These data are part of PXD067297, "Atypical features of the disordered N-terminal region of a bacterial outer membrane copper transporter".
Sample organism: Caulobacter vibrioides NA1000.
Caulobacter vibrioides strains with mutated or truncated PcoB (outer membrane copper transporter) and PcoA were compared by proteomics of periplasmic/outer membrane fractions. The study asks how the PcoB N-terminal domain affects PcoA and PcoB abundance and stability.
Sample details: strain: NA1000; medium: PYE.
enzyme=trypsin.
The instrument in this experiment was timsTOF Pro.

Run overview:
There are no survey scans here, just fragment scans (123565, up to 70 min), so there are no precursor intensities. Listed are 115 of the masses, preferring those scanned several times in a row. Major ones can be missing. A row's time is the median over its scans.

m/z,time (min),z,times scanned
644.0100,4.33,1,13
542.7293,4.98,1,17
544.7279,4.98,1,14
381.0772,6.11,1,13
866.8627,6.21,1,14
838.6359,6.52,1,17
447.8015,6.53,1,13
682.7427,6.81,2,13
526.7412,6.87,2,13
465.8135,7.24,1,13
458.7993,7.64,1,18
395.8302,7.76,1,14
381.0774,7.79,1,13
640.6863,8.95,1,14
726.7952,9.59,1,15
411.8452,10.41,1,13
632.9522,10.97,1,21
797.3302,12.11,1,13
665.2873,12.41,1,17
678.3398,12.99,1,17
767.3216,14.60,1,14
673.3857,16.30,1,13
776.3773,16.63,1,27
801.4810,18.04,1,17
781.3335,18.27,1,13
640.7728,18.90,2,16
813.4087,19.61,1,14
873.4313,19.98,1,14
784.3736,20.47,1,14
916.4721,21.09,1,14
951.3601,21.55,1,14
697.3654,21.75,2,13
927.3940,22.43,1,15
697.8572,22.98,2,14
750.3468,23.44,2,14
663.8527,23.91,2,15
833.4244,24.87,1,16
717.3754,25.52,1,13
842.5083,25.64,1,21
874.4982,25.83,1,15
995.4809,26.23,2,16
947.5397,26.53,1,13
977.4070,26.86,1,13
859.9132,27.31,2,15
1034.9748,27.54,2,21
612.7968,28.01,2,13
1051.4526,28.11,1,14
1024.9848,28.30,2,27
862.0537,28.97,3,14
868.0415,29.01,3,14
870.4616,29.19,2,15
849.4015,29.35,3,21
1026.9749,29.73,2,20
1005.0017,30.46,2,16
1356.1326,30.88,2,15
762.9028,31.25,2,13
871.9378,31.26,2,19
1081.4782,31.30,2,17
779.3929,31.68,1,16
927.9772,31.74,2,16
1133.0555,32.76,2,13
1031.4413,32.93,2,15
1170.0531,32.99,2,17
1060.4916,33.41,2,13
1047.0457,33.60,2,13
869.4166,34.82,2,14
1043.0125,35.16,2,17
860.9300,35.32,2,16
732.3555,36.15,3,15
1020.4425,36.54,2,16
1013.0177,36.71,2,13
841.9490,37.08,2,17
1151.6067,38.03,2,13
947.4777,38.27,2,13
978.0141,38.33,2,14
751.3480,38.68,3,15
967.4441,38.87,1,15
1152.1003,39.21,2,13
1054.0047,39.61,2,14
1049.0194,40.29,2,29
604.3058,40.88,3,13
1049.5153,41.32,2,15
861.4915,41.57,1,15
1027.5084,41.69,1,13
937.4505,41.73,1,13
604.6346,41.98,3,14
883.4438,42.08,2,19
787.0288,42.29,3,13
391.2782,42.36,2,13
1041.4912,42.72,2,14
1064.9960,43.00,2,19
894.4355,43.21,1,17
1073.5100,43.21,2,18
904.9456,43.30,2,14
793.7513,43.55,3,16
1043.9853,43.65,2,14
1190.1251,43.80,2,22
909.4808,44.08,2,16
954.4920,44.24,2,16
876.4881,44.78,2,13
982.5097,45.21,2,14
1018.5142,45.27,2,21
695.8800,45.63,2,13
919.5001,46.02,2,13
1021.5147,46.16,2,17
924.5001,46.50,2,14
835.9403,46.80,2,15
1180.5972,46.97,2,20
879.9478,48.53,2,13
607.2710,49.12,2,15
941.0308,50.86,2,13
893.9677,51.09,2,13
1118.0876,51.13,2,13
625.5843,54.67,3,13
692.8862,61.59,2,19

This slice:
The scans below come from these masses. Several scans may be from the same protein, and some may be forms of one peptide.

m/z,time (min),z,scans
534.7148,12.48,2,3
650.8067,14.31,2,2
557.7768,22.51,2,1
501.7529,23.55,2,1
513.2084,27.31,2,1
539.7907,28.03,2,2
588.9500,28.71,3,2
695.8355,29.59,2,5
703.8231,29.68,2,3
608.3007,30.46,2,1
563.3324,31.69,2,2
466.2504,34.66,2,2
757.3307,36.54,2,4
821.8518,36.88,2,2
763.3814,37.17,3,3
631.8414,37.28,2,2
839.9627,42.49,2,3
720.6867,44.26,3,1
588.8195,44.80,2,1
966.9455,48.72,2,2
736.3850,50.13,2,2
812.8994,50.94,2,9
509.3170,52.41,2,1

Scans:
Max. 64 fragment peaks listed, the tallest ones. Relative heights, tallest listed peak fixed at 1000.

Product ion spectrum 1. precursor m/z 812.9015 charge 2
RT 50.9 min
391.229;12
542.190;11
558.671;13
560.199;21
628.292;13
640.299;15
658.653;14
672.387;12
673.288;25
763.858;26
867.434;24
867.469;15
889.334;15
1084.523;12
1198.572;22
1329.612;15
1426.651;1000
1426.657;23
Candidate peptides:
1) VVPMDTDLDFTFPK, fairly confident
Fragment assignments:
m/z 1426.657: y12
m/z 1198.572: y10
m/z 867.469: y7
m/z 1329.612: y11

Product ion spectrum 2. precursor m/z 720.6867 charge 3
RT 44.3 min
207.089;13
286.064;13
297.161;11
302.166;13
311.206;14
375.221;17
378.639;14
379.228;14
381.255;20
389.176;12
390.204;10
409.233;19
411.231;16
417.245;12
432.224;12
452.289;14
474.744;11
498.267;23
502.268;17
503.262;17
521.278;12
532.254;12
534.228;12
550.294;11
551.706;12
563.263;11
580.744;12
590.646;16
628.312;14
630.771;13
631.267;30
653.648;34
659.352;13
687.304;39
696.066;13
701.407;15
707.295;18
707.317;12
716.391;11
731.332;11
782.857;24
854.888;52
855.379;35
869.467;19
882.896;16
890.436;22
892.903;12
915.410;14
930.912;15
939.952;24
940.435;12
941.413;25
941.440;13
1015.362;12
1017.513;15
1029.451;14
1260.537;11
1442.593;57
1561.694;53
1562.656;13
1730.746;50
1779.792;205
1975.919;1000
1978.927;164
Candidate peptides:
1) ALPVAFTSLTMSPHC[+57.0215]GDEVK, confident
Fragment assignments:
m/z 1975.919: y18
m/z 1779.792: y16
m/z 1561.694: y14
m/z 854.888: y15^2
m/z 687.304: y12^2
m/z 941.413: y8
m/z 939.952: y17^2
m/z 381.255: b4
m/z 707.295: y6
m/z 375.221: y3
m/z 452.289: b5
m/z 630.771: y11^2
m/z 1260.537: y11

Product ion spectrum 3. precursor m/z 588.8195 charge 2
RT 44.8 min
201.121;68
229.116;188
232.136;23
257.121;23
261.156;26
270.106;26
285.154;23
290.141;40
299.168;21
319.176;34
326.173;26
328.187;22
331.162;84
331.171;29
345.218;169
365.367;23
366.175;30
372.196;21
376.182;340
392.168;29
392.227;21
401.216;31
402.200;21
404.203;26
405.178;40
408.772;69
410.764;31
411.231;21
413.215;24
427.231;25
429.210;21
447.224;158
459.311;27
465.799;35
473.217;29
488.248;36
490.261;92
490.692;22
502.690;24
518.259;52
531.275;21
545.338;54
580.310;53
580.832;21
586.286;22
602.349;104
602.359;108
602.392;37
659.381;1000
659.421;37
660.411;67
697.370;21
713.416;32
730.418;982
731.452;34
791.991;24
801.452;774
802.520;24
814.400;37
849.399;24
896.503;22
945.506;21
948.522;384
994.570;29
Candidate peptides:
1) DLFAAGGSILGR, confident
Fragment assignments:
m/z 659.381: y7
m/z 730.418: y8
m/z 801.452: y9
m/z 948.522: y10
m/z 376.182: b3
m/z 229.116: b2
m/z 345.218: y3
m/z 447.224: b4
m/z 602.359: y6
m/z 490.261: a5
m/z 201.121: a2
m/z 545.338: y5
m/z 580.310: prec-NH3^2
m/z 518.259: b5
m/z 814.400: b9-H2O
m/z 232.136: y2
m/z 392.227: y9-H2O^2
m/z 429.210: b4-H2O
m/z 945.506: b10

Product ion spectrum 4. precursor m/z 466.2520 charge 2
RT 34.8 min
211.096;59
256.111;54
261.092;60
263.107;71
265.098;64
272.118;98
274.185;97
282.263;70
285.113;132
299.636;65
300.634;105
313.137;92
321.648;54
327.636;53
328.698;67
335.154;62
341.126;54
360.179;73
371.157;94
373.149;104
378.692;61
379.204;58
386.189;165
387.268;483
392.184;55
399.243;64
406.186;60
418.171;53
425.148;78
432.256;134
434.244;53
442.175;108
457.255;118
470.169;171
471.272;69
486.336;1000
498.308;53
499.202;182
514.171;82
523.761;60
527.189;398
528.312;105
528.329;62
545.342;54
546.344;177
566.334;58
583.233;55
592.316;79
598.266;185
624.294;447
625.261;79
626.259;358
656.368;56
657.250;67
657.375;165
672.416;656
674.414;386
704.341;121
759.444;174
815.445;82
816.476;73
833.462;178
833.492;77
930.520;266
Candidate peptides:
1) DGSWVLVR, confident
Fragment assignments:
m/z 486.336: y4
m/z 672.416: y5
m/z 387.268: y3
m/z 759.444: y6
m/z 274.185: y2
m/z 816.476: y7

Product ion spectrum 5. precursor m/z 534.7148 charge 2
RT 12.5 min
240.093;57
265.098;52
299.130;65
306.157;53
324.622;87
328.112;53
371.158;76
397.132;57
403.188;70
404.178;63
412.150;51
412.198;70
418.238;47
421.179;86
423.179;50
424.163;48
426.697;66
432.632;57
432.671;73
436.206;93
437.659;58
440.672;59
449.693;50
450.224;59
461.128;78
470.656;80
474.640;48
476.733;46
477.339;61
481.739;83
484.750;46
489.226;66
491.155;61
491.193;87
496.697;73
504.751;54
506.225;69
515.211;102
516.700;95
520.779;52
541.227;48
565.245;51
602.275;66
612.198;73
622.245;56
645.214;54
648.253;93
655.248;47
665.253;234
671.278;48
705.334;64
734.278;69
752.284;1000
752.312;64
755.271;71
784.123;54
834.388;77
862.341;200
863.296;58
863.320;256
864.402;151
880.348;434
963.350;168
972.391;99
Candidate peptides:
1) STQSEDDMR, confident
Fragment assignments:
m/z 752.284: y6
m/z 880.348: y7
m/z 863.320: y7-NH3
m/z 665.253: y5
m/z 862.341: y7-H2O
m/z 515.211: b5-H2O
m/z 648.253: b6
m/z 324.622: y5-NH3^2
m/z 491.193: y8^2
m/z 421.179: y3
m/z 734.278: y6-H2O
m/z 299.130: b3-H2O
m/z 404.178: b4
m/z 440.672: y7^2
m/z 306.157: y2

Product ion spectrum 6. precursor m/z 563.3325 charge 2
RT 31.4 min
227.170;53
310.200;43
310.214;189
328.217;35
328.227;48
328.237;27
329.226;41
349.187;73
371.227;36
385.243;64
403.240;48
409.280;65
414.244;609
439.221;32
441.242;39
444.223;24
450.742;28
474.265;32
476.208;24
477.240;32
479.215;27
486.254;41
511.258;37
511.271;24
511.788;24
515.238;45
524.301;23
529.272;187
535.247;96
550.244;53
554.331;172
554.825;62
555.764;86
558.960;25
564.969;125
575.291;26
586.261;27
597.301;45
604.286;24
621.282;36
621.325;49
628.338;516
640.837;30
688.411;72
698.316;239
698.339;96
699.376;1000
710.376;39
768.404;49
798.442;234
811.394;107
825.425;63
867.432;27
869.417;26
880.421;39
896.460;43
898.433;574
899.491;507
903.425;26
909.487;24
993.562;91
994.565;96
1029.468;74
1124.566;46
Candidate peptides:
1) ILTVAVDPAAR, confident
Fragment assignments:
m/z 699.376: y7
m/z 414.244: y4
m/z 628.338: y6
m/z 899.491: y9
m/z 798.442: y8
m/z 310.214: b3-H2O
m/z 529.272: y5
m/z 554.331: prec-H2O^2
m/z 994.565: y10-H2O
m/z 409.280: b4-H2O
m/z 385.243: internal-LTVA
m/z 554.825: prec-NH3^2
m/z 441.242: y9-H2O^2
m/z 511.258: y5-H2O
m/z 371.227: internal-TVAV

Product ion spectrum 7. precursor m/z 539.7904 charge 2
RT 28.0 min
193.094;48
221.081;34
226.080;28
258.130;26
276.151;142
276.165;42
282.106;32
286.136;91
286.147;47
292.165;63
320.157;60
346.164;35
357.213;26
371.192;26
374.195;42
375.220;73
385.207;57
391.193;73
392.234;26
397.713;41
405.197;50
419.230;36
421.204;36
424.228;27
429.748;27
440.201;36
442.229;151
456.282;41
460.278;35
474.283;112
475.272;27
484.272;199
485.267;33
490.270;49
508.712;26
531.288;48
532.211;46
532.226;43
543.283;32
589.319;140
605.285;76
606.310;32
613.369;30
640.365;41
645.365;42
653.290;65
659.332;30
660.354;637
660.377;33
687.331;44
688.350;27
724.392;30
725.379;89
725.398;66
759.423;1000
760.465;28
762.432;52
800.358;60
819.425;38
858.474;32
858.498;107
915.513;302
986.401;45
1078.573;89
Candidate peptides:
1) YGVVADVVKE, confident
Fragment assignments:
m/z 759.423: y7
m/z 660.354: y6
m/z 915.513: y9
m/z 276.151: y2
m/z 589.319: y5
m/z 858.498: y8
m/z 286.136: internal-VAD
m/z 1078.573: prec
m/z 605.285: b6
m/z 375.220: y3
m/z 292.165: a3
m/z 320.157: b3
m/z 385.207: internal-VVAD
m/z 490.270: b5
m/z 193.094: a2
m/z 531.288: prec-NH3^2
m/z 456.282: y4-H2O
m/z 419.230: b4
m/z 429.748: y8^2
m/z 357.213: y3-H2O

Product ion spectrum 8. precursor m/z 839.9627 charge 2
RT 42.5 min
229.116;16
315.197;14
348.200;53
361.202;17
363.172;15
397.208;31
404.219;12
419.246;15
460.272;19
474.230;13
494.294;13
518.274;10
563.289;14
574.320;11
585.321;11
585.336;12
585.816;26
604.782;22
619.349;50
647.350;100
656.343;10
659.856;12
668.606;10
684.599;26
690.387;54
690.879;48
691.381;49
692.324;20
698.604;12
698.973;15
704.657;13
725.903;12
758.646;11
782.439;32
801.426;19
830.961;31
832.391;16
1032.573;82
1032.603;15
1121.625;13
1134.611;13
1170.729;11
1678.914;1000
Candidate peptides:
1) DLAPLHPGATFVVDVK, confident
Fragment assignments:
m/z 1678.914: prec
m/z 647.350: b6
m/z 1032.573: y10
m/z 690.387: y13^2
m/z 348.200: internal-PLH
m/z 782.439: y15^2
m/z 830.961: prec-H2O^2
m/z 397.208: b4
m/z 801.426: b8
m/z 460.272: y4
m/z 361.202: y3
m/z 229.116: b2
m/z 474.230: internal-PGATF
m/z 659.856: b13^2
m/z 725.903: y14^2
m/z 585.321: y11^2

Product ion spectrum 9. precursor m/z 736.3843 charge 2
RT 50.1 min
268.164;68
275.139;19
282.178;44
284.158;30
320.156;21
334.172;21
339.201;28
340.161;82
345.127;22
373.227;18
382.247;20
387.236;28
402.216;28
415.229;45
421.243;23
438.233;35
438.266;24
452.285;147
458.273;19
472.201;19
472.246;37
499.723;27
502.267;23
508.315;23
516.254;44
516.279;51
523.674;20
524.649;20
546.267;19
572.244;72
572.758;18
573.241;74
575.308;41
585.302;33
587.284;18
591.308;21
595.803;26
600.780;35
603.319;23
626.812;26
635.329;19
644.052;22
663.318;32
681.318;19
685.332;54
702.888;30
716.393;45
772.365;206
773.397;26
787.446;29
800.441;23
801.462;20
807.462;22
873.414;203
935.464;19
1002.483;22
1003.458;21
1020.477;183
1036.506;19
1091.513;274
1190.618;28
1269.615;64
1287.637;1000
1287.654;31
Compared with scan 2, this peptide measures about 688.28 Da lighter. The peaks in common include that scan's b5. Shifted by that mass, divided by the ion's charge: scan 2's y11 to 572.244 (y5 here), y14 to 873.414 (y8 here), y16 to 1091.513 (y10 here), y17^2 to 595.803 (y11^2 here), y18 to 1287.637 (y12 here).
Candidate peptides:
1) ALPVAFTSLTMSPH, confident
Fragment assignments:
m/z 1287.637: y12
m/z 1091.513: y10
m/z 772.365: y7
m/z 873.414: y8
m/z 1020.477: y9
m/z 452.285: b5
m/z 340.161: y3
m/z 572.244: y5
m/z 268.164: internal-PVA
m/z 1269.615: y12-H2O
m/z 685.332: y6
m/z 516.279: internal-PVAFT
m/z 282.178: b3
m/z 787.446: b8
m/z 595.803: y11^2
m/z 1002.483: y9-H2O
m/z 635.329: y12-H2O^2
m/z 546.267: y10^2

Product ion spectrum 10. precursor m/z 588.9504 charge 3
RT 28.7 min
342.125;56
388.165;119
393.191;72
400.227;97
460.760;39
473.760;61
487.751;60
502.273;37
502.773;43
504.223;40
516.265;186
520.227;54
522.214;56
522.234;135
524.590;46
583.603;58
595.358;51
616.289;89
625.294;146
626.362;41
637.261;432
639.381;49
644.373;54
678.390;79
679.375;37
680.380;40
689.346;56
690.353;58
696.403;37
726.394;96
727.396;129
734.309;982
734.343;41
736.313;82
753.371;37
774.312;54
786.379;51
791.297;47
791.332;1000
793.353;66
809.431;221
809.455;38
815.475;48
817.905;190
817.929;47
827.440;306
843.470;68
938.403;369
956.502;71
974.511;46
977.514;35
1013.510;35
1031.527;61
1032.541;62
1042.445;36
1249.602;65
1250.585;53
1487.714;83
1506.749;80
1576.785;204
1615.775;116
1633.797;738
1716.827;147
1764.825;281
Candidate peptides:
1) MGAQKPLTFGPDEMSR, confident
Fragment assignments:
m/z 791.332: y7
m/z 734.309: y6
m/z 1633.797: y15
m/z 637.261: y5
m/z 938.403: y8
m/z 827.440: b8
m/z 809.431: b8-H2O
m/z 1576.785: y14
m/z 516.265: b5
m/z 625.294: y11^2
m/z 522.234: y4
m/z 388.165: b4
m/z 1615.775: y15-H2O
m/z 726.394: b7
m/z 616.289: y11-H2O^2
m/z 1487.714: y13-H2O
m/z 393.191: y3
m/z 956.502: b9-H2O
m/z 1249.602: y11
m/z 1031.527: b10
m/z 487.751: b9^2
m/z 689.346: y12^2
m/z 520.227: y9^2
m/z 774.312: y7-NH3
m/z 974.511: b9
m/z 504.223: y4-H2O
m/z 753.371: y13^2
m/z 1013.510: b10-H2O

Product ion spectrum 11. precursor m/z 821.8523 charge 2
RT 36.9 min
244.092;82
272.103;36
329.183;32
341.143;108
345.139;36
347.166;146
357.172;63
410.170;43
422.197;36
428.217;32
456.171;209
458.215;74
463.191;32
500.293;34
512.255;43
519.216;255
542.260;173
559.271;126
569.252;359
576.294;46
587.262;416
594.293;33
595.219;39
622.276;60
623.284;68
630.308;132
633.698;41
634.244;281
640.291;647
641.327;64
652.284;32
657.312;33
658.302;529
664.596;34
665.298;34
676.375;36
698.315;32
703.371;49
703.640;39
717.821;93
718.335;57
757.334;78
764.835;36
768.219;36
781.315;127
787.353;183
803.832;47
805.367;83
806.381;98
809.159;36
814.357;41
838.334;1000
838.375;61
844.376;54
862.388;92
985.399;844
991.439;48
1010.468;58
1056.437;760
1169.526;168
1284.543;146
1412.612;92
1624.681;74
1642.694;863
Candidate peptides:
1) ETGADLAFGFDGDGDR, confident
Fragment assignments:
m/z 838.334: y8
m/z 1642.694: prec
m/z 985.399: y9
m/z 1056.437: y10
m/z 640.291: b7-H2O
m/z 658.302: b7
m/z 587.262: b6
m/z 569.252: b6-H2O
m/z 634.244: y6
m/z 519.216: y5
m/z 456.171: b5-H2O
m/z 787.353: b8-H2O
m/z 1169.526: y11
m/z 347.166: y3
m/z 1284.543: y12
m/z 630.308: a7
m/z 781.315: y7
m/z 559.271: a6
m/z 341.143: b4-H2O
m/z 862.388: b9
m/z 1412.612: y14
m/z 805.367: b8
m/z 244.092: internal-GAD
m/z 757.334: y15^2
m/z 844.376: b9-H2O
m/z 991.439: b10-H2O
m/z 345.139: internal-TGAD

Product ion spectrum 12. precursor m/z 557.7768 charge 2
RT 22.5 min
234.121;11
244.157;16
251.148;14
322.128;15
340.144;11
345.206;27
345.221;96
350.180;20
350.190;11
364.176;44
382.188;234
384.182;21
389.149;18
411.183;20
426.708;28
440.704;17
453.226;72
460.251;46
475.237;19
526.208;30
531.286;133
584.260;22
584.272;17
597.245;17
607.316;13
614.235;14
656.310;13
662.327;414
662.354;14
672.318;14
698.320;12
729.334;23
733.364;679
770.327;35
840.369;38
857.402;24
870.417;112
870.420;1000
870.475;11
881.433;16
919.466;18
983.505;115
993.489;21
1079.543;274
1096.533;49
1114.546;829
Candidate peptides:
1) MLHAMADAVR, confident
Fragment assignments:
m/z 870.420: y8
m/z 1114.546: prec
m/z 733.364: y7
m/z 662.327: y6
m/z 382.188: b3
m/z 531.286: y5
m/z 983.505: y9
m/z 345.221: y3
m/z 453.226: b4
m/z 460.251: y4
m/z 364.176: b3-H2O
m/z 770.327: b7
m/z 426.708: y8-H2O^2
m/z 411.183: internal-HAMA
m/z 389.149: internal-AMAD
m/z 584.272: b5
m/z 251.148: internal-LH
m/z 340.144: internal-HAM

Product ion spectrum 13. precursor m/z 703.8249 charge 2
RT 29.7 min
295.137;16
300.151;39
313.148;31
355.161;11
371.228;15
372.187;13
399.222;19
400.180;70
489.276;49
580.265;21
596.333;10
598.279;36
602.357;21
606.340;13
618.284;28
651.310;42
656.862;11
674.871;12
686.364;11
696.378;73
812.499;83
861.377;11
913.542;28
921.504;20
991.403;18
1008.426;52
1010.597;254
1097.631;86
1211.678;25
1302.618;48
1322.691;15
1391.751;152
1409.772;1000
Candidate peptides:
1) ADLVPNTAAYENE, tentative
Fragment assignments:
m/z 1008.426: y9
m/z 300.151: b3
m/z 399.222: b4
m/z 991.403: y9-NH3
m/z 371.228: a4

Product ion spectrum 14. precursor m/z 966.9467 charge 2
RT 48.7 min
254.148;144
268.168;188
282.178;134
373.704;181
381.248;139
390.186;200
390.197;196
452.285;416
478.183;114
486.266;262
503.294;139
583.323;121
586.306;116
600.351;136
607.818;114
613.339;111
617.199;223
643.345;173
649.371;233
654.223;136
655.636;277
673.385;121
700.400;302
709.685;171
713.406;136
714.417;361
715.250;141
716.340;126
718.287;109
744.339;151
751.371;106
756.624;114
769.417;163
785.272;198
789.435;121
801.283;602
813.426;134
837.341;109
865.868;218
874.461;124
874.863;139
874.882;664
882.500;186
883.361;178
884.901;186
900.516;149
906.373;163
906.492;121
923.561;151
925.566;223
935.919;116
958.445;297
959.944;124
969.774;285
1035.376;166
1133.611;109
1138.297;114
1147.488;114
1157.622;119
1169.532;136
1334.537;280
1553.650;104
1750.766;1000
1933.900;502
Compared with scan 2, the neutral mass is about 227.16 Da lighter. The peaks in common include scan 2's b4 and b5. Shifted by that mass: scan 2's y14 to 1334.537 (y12 here).
Candidate peptides:
1) ALPVAFTSLTMSPHC[+57.0215]GDE, confident
Fragment assignments:
m/z 874.882: y16^2
m/z 801.283: y7
m/z 452.285: b5
m/z 700.400: b7
m/z 1334.537: y12
m/z 617.199: y5
m/z 865.868: y16-H2O^2
m/z 882.500: b9-H2O
m/z 769.417: b8-H2O
m/z 900.516: b9
m/z 381.248: b4
m/z 282.178: b3

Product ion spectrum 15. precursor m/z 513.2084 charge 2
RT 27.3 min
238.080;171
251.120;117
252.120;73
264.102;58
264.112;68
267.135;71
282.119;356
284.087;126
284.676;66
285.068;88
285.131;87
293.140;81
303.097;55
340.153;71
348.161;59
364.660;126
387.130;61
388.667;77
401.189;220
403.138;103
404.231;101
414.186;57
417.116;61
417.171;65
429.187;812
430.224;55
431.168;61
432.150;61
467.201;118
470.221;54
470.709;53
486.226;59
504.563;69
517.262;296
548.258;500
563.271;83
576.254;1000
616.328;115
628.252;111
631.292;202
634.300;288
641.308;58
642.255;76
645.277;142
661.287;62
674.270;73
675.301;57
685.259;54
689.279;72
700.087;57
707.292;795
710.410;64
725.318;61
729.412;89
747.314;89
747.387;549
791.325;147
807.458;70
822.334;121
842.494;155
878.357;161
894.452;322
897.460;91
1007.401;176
Candidate peptides:
1) SGHFFMNGE, fairly confident
Fragment assignments:
m/z 576.254: b5
m/z 429.187: b4
m/z 707.292: b6
m/z 548.258: a5
m/z 282.119: b3
m/z 401.189: a4
m/z 878.357: b8
m/z 689.279: b6-H2O
m/z 432.150: y4-H2O
m/z 431.168: b8-NH3^2

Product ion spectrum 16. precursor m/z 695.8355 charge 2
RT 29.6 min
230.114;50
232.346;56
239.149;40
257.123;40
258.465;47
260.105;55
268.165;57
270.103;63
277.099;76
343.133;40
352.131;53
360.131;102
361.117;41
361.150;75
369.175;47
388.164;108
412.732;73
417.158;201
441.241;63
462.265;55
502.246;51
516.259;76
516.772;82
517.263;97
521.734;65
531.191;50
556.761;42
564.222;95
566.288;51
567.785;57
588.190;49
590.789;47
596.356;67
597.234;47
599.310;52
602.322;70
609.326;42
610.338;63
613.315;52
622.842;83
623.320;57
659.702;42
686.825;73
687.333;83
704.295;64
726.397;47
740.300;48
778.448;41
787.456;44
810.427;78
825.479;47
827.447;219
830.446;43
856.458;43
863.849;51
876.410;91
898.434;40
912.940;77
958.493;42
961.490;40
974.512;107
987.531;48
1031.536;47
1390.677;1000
Compared with scan 10, this peptide measures about 374.17 Da lighter. The peaks in common include that scan's b4, b5, b7, b8, b9 and b10. Moved by the same mass, divided by the ion's charge: scan 10's y7 to 417.158 (y4 here), y8 to 564.222 (y5 here), y13^2 to 566.288 (y10^2 here).
Candidate peptides:
1) MGAQKPLTFGPDE, confident
Fragment assignments:
m/z 827.447: b8
m/z 417.158: y4
m/z 388.164: b4
m/z 974.512: b9
m/z 564.222: y5
m/z 687.333: prec-NH3^2
m/z 810.427: b8-NH3
m/z 516.259: b5
m/z 686.825: prec-H2O^2
m/z 260.105: b3
m/z 613.315: b6
m/z 566.288: y10^2
m/z 726.397: b7
m/z 1031.536: b10
m/z 257.123: internal-GAQ

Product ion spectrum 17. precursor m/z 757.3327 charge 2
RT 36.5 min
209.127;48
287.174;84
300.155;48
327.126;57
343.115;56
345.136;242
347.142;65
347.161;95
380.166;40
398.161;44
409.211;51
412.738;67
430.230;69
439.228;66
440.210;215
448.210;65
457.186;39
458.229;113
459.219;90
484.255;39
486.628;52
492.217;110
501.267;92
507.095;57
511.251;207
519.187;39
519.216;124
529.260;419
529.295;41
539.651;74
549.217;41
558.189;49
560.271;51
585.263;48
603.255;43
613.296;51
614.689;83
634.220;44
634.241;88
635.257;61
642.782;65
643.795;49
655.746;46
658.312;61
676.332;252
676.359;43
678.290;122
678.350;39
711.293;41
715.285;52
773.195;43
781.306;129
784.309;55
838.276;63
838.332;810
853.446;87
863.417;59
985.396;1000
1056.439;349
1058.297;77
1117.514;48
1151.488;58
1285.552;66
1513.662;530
Against scan 11, the neutral mass is about 129.04 Da lighter. Recurring here: scan 11's y3, y5, y6, y7, y8, y9 and y10. Shifted by that mass: that scan's b6 to 458.229 (b5 here), b7 to 529.260 (b6 here), b8 to 676.332 (b7 here).
Candidate peptides:
1) TGADLAFGFDGDGDR, confident
Fragment assignments:
m/z 985.396: y9
m/z 838.332: y8
m/z 529.260: b6
m/z 1056.439: y10
m/z 676.332: b7
m/z 345.136: b4
m/z 440.210: b5-H2O
m/z 511.251: b6-H2O
m/z 781.306: y7
m/z 519.216: y5
m/z 678.290: y13^2
m/z 458.229: b5
m/z 347.161: y3
m/z 501.267: a6
m/z 634.241: y6
m/z 430.230: a5
m/z 642.782: y12^2
m/z 658.312: b7-H2O
m/z 327.126: b4-H2O
m/z 300.155: internal-ADL
m/z 585.263: y11^2

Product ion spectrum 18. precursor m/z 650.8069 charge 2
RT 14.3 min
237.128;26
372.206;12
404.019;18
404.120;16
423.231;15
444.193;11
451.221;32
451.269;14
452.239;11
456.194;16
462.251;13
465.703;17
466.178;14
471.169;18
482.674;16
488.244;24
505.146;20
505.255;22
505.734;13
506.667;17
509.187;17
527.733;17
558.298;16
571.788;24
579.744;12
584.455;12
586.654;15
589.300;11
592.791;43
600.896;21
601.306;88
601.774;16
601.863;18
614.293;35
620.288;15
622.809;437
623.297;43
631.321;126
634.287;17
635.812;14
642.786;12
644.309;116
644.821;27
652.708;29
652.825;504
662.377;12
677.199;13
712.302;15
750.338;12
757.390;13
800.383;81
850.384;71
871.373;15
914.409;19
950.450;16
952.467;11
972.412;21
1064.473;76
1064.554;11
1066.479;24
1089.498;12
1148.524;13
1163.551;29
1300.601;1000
Candidate peptides:
1) HVDVTC[+57.0215]TGGQAR, tentative
Fragment assignments:
m/z 1300.601: prec
m/z 1064.473: y10
m/z 850.384: y8
m/z 451.221: b4
m/z 1163.551: y11
m/z 423.231: a4
m/z 712.302: b6
m/z 589.300: y6

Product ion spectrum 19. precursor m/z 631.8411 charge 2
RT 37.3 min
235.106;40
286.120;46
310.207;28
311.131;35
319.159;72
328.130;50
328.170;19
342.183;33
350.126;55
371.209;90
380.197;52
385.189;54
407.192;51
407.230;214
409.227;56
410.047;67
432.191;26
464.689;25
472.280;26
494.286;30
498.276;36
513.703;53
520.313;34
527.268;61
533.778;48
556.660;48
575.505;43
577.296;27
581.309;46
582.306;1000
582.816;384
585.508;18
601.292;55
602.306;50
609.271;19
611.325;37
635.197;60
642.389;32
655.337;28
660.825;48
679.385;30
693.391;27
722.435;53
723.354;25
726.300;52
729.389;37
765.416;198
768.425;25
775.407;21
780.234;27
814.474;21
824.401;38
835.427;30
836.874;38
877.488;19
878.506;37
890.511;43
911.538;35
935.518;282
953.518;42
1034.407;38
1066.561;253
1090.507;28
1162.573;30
Candidate peptides:
1) VPMGLSSALPYK, confident
Fragment assignments:
m/z 582.306: y11^2
m/z 935.518: y9
m/z 1066.561: y10
m/z 407.230: y3
m/z 765.416: y7
m/z 385.189: b4
m/z 533.778: y10^2
m/z 286.120: internal-PMG
m/z 953.518: b10
m/z 878.506: y8
m/z 498.276: b5
m/z 520.313: y4
m/z 328.170: b3

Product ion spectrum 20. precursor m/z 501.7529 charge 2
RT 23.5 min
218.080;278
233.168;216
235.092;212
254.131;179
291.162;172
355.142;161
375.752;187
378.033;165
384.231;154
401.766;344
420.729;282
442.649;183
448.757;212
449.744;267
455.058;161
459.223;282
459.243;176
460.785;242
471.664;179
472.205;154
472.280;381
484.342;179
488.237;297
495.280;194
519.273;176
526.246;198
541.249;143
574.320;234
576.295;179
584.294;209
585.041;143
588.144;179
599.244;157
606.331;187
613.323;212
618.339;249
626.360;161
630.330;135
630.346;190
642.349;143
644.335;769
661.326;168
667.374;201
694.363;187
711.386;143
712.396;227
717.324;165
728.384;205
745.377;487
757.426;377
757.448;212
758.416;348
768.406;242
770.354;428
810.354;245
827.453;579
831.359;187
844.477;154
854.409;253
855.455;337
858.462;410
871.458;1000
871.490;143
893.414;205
Candidate peptides:
1) MNLRPVGSE, confident
Fragment assignments:
m/z 871.458: y8
m/z 644.335: y6
m/z 827.453: a8
m/z 757.426: y7
m/z 855.455: b8
m/z 488.237: y5
m/z 768.406: b7
m/z 235.092: y2
m/z 694.363: b6-NH3
m/z 711.386: b6

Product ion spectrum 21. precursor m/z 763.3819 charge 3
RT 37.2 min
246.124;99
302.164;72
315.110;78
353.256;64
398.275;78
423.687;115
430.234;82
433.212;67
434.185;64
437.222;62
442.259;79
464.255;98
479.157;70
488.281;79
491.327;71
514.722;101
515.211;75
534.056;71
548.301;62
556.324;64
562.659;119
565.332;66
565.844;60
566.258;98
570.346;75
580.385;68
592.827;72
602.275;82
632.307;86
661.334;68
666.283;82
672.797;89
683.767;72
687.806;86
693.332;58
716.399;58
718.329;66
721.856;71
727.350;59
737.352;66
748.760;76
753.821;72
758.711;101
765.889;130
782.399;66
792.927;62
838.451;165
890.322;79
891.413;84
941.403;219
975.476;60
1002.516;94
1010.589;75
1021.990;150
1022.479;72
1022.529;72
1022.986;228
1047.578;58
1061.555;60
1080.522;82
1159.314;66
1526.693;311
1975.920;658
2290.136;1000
Relative to scan 2, the neutral mass is about 128.09 Da heavier. Recurring here: scan 2's y8 and y18. Moved by the same mass: scan 2's b5 to 580.385 (b6 here).
Candidate peptides:
1) KALPVAFTSLTMSPHC[+57.0215]GDEVK, fairly confident
Fragment assignments:
m/z 1975.920: y18
m/z 941.403: y8
m/z 1021.990: b19^2
m/z 514.722: y9^2
m/z 1080.522: y20^2
m/z 1010.589: b10-H2O
m/z 491.327: b5-H2O
m/z 580.385: b6
m/z 433.212: internal-SLTM
m/z 565.332: b11^2
m/z 556.324: b11-H2O^2

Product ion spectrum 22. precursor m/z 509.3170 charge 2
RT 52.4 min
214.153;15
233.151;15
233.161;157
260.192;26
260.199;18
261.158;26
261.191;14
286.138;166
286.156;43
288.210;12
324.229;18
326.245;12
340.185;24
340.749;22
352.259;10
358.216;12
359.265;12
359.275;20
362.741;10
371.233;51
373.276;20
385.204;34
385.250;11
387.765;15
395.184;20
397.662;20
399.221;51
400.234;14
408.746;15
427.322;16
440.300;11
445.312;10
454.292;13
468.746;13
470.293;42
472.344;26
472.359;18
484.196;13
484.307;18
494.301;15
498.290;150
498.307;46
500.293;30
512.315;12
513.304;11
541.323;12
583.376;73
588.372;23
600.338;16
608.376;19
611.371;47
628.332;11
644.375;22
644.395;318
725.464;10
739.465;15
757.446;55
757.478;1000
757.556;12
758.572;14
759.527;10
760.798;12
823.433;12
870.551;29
Candidate peptides:
1) FILGDIVLK, confident
Fragment assignments:
m/z 757.478: y7
m/z 644.395: y6
m/z 286.138: internal-LGD
m/z 233.161: a2
m/z 399.221: internal-ILGD
m/z 385.204: internal-GDIV
m/z 870.551: y8
m/z 261.158: b2
m/z 472.344: y4
m/z 260.199: y2
m/z 739.465: y7-H2O
m/z 359.265: y3
m/z 326.245: internal-IVL

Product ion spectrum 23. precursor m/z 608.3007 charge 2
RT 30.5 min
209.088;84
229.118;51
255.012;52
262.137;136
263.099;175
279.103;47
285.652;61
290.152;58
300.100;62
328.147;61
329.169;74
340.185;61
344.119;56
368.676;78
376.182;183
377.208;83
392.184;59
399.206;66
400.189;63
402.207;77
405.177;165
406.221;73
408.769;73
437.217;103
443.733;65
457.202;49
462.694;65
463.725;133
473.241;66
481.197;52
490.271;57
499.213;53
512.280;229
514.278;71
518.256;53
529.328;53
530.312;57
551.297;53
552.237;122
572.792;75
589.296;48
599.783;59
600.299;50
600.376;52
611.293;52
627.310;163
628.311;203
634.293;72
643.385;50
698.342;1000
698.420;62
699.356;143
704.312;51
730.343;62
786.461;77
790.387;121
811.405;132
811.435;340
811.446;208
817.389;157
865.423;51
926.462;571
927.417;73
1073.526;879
Candidate peptides:
1) AAFDLADLHDK, confident
Fragment assignments:
m/z 698.342: y6
m/z 1073.526: y9
m/z 926.462: y8
m/z 811.435: y7
m/z 512.280: y4
m/z 405.177: b4
m/z 627.310: y5
m/z 262.137: y2
m/z 463.725: y8^2
m/z 437.217: internal-ADLH
m/z 572.792: y10^2
m/z 406.221: y7^2
m/z 399.206: y3
m/z 599.783: prec-NH3^2
m/z 290.152: b3
m/z 518.256: b5
m/z 229.118: internal-DL
m/z 704.312: b7
m/z 589.296: b6

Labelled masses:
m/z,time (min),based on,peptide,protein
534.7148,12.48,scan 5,STQSEDDMR,Phosphomannomutase/phosphoglucomutase (A0A0H3CAF5)
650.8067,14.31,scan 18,HVDVTC[+57.0215]TGGQAR (uncertain),"Uncharacterized protein (A0A0H3CDW3), if the peptide is right"
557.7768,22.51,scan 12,MLHAMADAVR,Phosphomannomutase/phosphoglucomutase (A0A0H3CAF5)
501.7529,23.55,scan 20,MNLRPVGSE,Ribosomal-protein-S18-alanine acetyltransferase (A0A0H3C3N4)
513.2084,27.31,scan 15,SGHFFMNGE,Phosphomannomutase/phosphoglucomutase (A0A0H3CAF5)
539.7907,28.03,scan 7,YGVVADVVKE,Phosphomannomutase/phosphoglucomutase (A0A0H3CAF5)
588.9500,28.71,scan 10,MGAQKPLTFGPDEMSR,Phosphomannomutase/phosphoglucomutase (A0A0H3CAF5)
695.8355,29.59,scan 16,MGAQKPLTFGPDE,Phosphomannomutase/phosphoglucomutase (A0A0H3CAF5)
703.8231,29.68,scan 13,ADLVPNTAAYENE (uncertain),"Phosphomannomutase/phosphoglucomutase (A0A0H3CAF5), if the peptide is right"
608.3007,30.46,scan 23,AAFDLADLHDK,Ribosomal-protein-S18-alanine acetyltransferase (A0A0H3C3N4)
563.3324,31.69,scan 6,ILTVAVDPAAR,Ribosomal-protein-S18-alanine acetyltransferase (A0A0H3C3N4)
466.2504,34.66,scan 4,DGSWVLVR,Phosphomannomutase/phosphoglucomutase (A0A0H3CAF5)
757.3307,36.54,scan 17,TGADLAFGFDGDGDR,Phosphomannomutase/phosphoglucomutase (A0A0H3CAF5)
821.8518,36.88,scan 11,ETGADLAFGFDGDGDR,Phosphomannomutase/phosphoglucomutase (A0A0H3CAF5)
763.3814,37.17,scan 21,KALPVAFTSLTMSPHC[+57.0215]GDEVK,Phosphomannomutase/phosphoglucomutase (A0A0H3CAF5)
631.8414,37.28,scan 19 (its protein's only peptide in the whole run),VPMGLSSALPYK,3-ketoacyl-CoA thiolase (A0A0H3C6D4) (rests on one peptide)
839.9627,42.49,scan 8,DLAPLHPGATFVVDVK,Phosphomannomutase/phosphoglucomutase (A0A0H3CAF5)
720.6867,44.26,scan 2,ALPVAFTSLTMSPHC[+57.0215]GDEVK,Phosphomannomutase/phosphoglucomutase (A0A0H3CAF5)
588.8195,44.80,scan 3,DLFAAGGSILGR,Phosphomannomutase/phosphoglucomutase (A0A0H3CAF5)
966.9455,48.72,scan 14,ALPVAFTSLTMSPHC[+57.0215]GDE,Phosphomannomutase/phosphoglucomutase (A0A0H3CAF5)
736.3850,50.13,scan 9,ALPVAFTSLTMSPH,Phosphomannomutase/phosphoglucomutase (A0A0H3CAF5)
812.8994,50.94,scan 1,VVPMDTDLDFTFPK,Phosphomannomutase/phosphoglucomutase (A0A0H3CAF5)
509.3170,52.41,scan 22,FILGDIVLK,Uncharacterized protein (A0A0H3CDW3)

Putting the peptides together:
- Scans 1, 2, 3, 4, 5, 7, 8, 9, 10, 11, 12, 14, 15, 16, 17 and 21: 16 peptides of Phosphomannomutase/phosphoglucomutase (CCNA_02347, A0A0H3CAF5). These scans cover residues 132-147, 216-229, 239-264, 287-302, 346-354, 386-416, 419-430, 447-454 and 468-476 of its 498 residues. Scan 13 may belong here too.
- Scans 6, 20 and 23: 3 peptides of Ribosomal-protein-S18-alanine acetyltransferase (CCNA_00056, A0A0H3C3N4). These scans cover residues 1-20 and 68-78 of its 150 residues.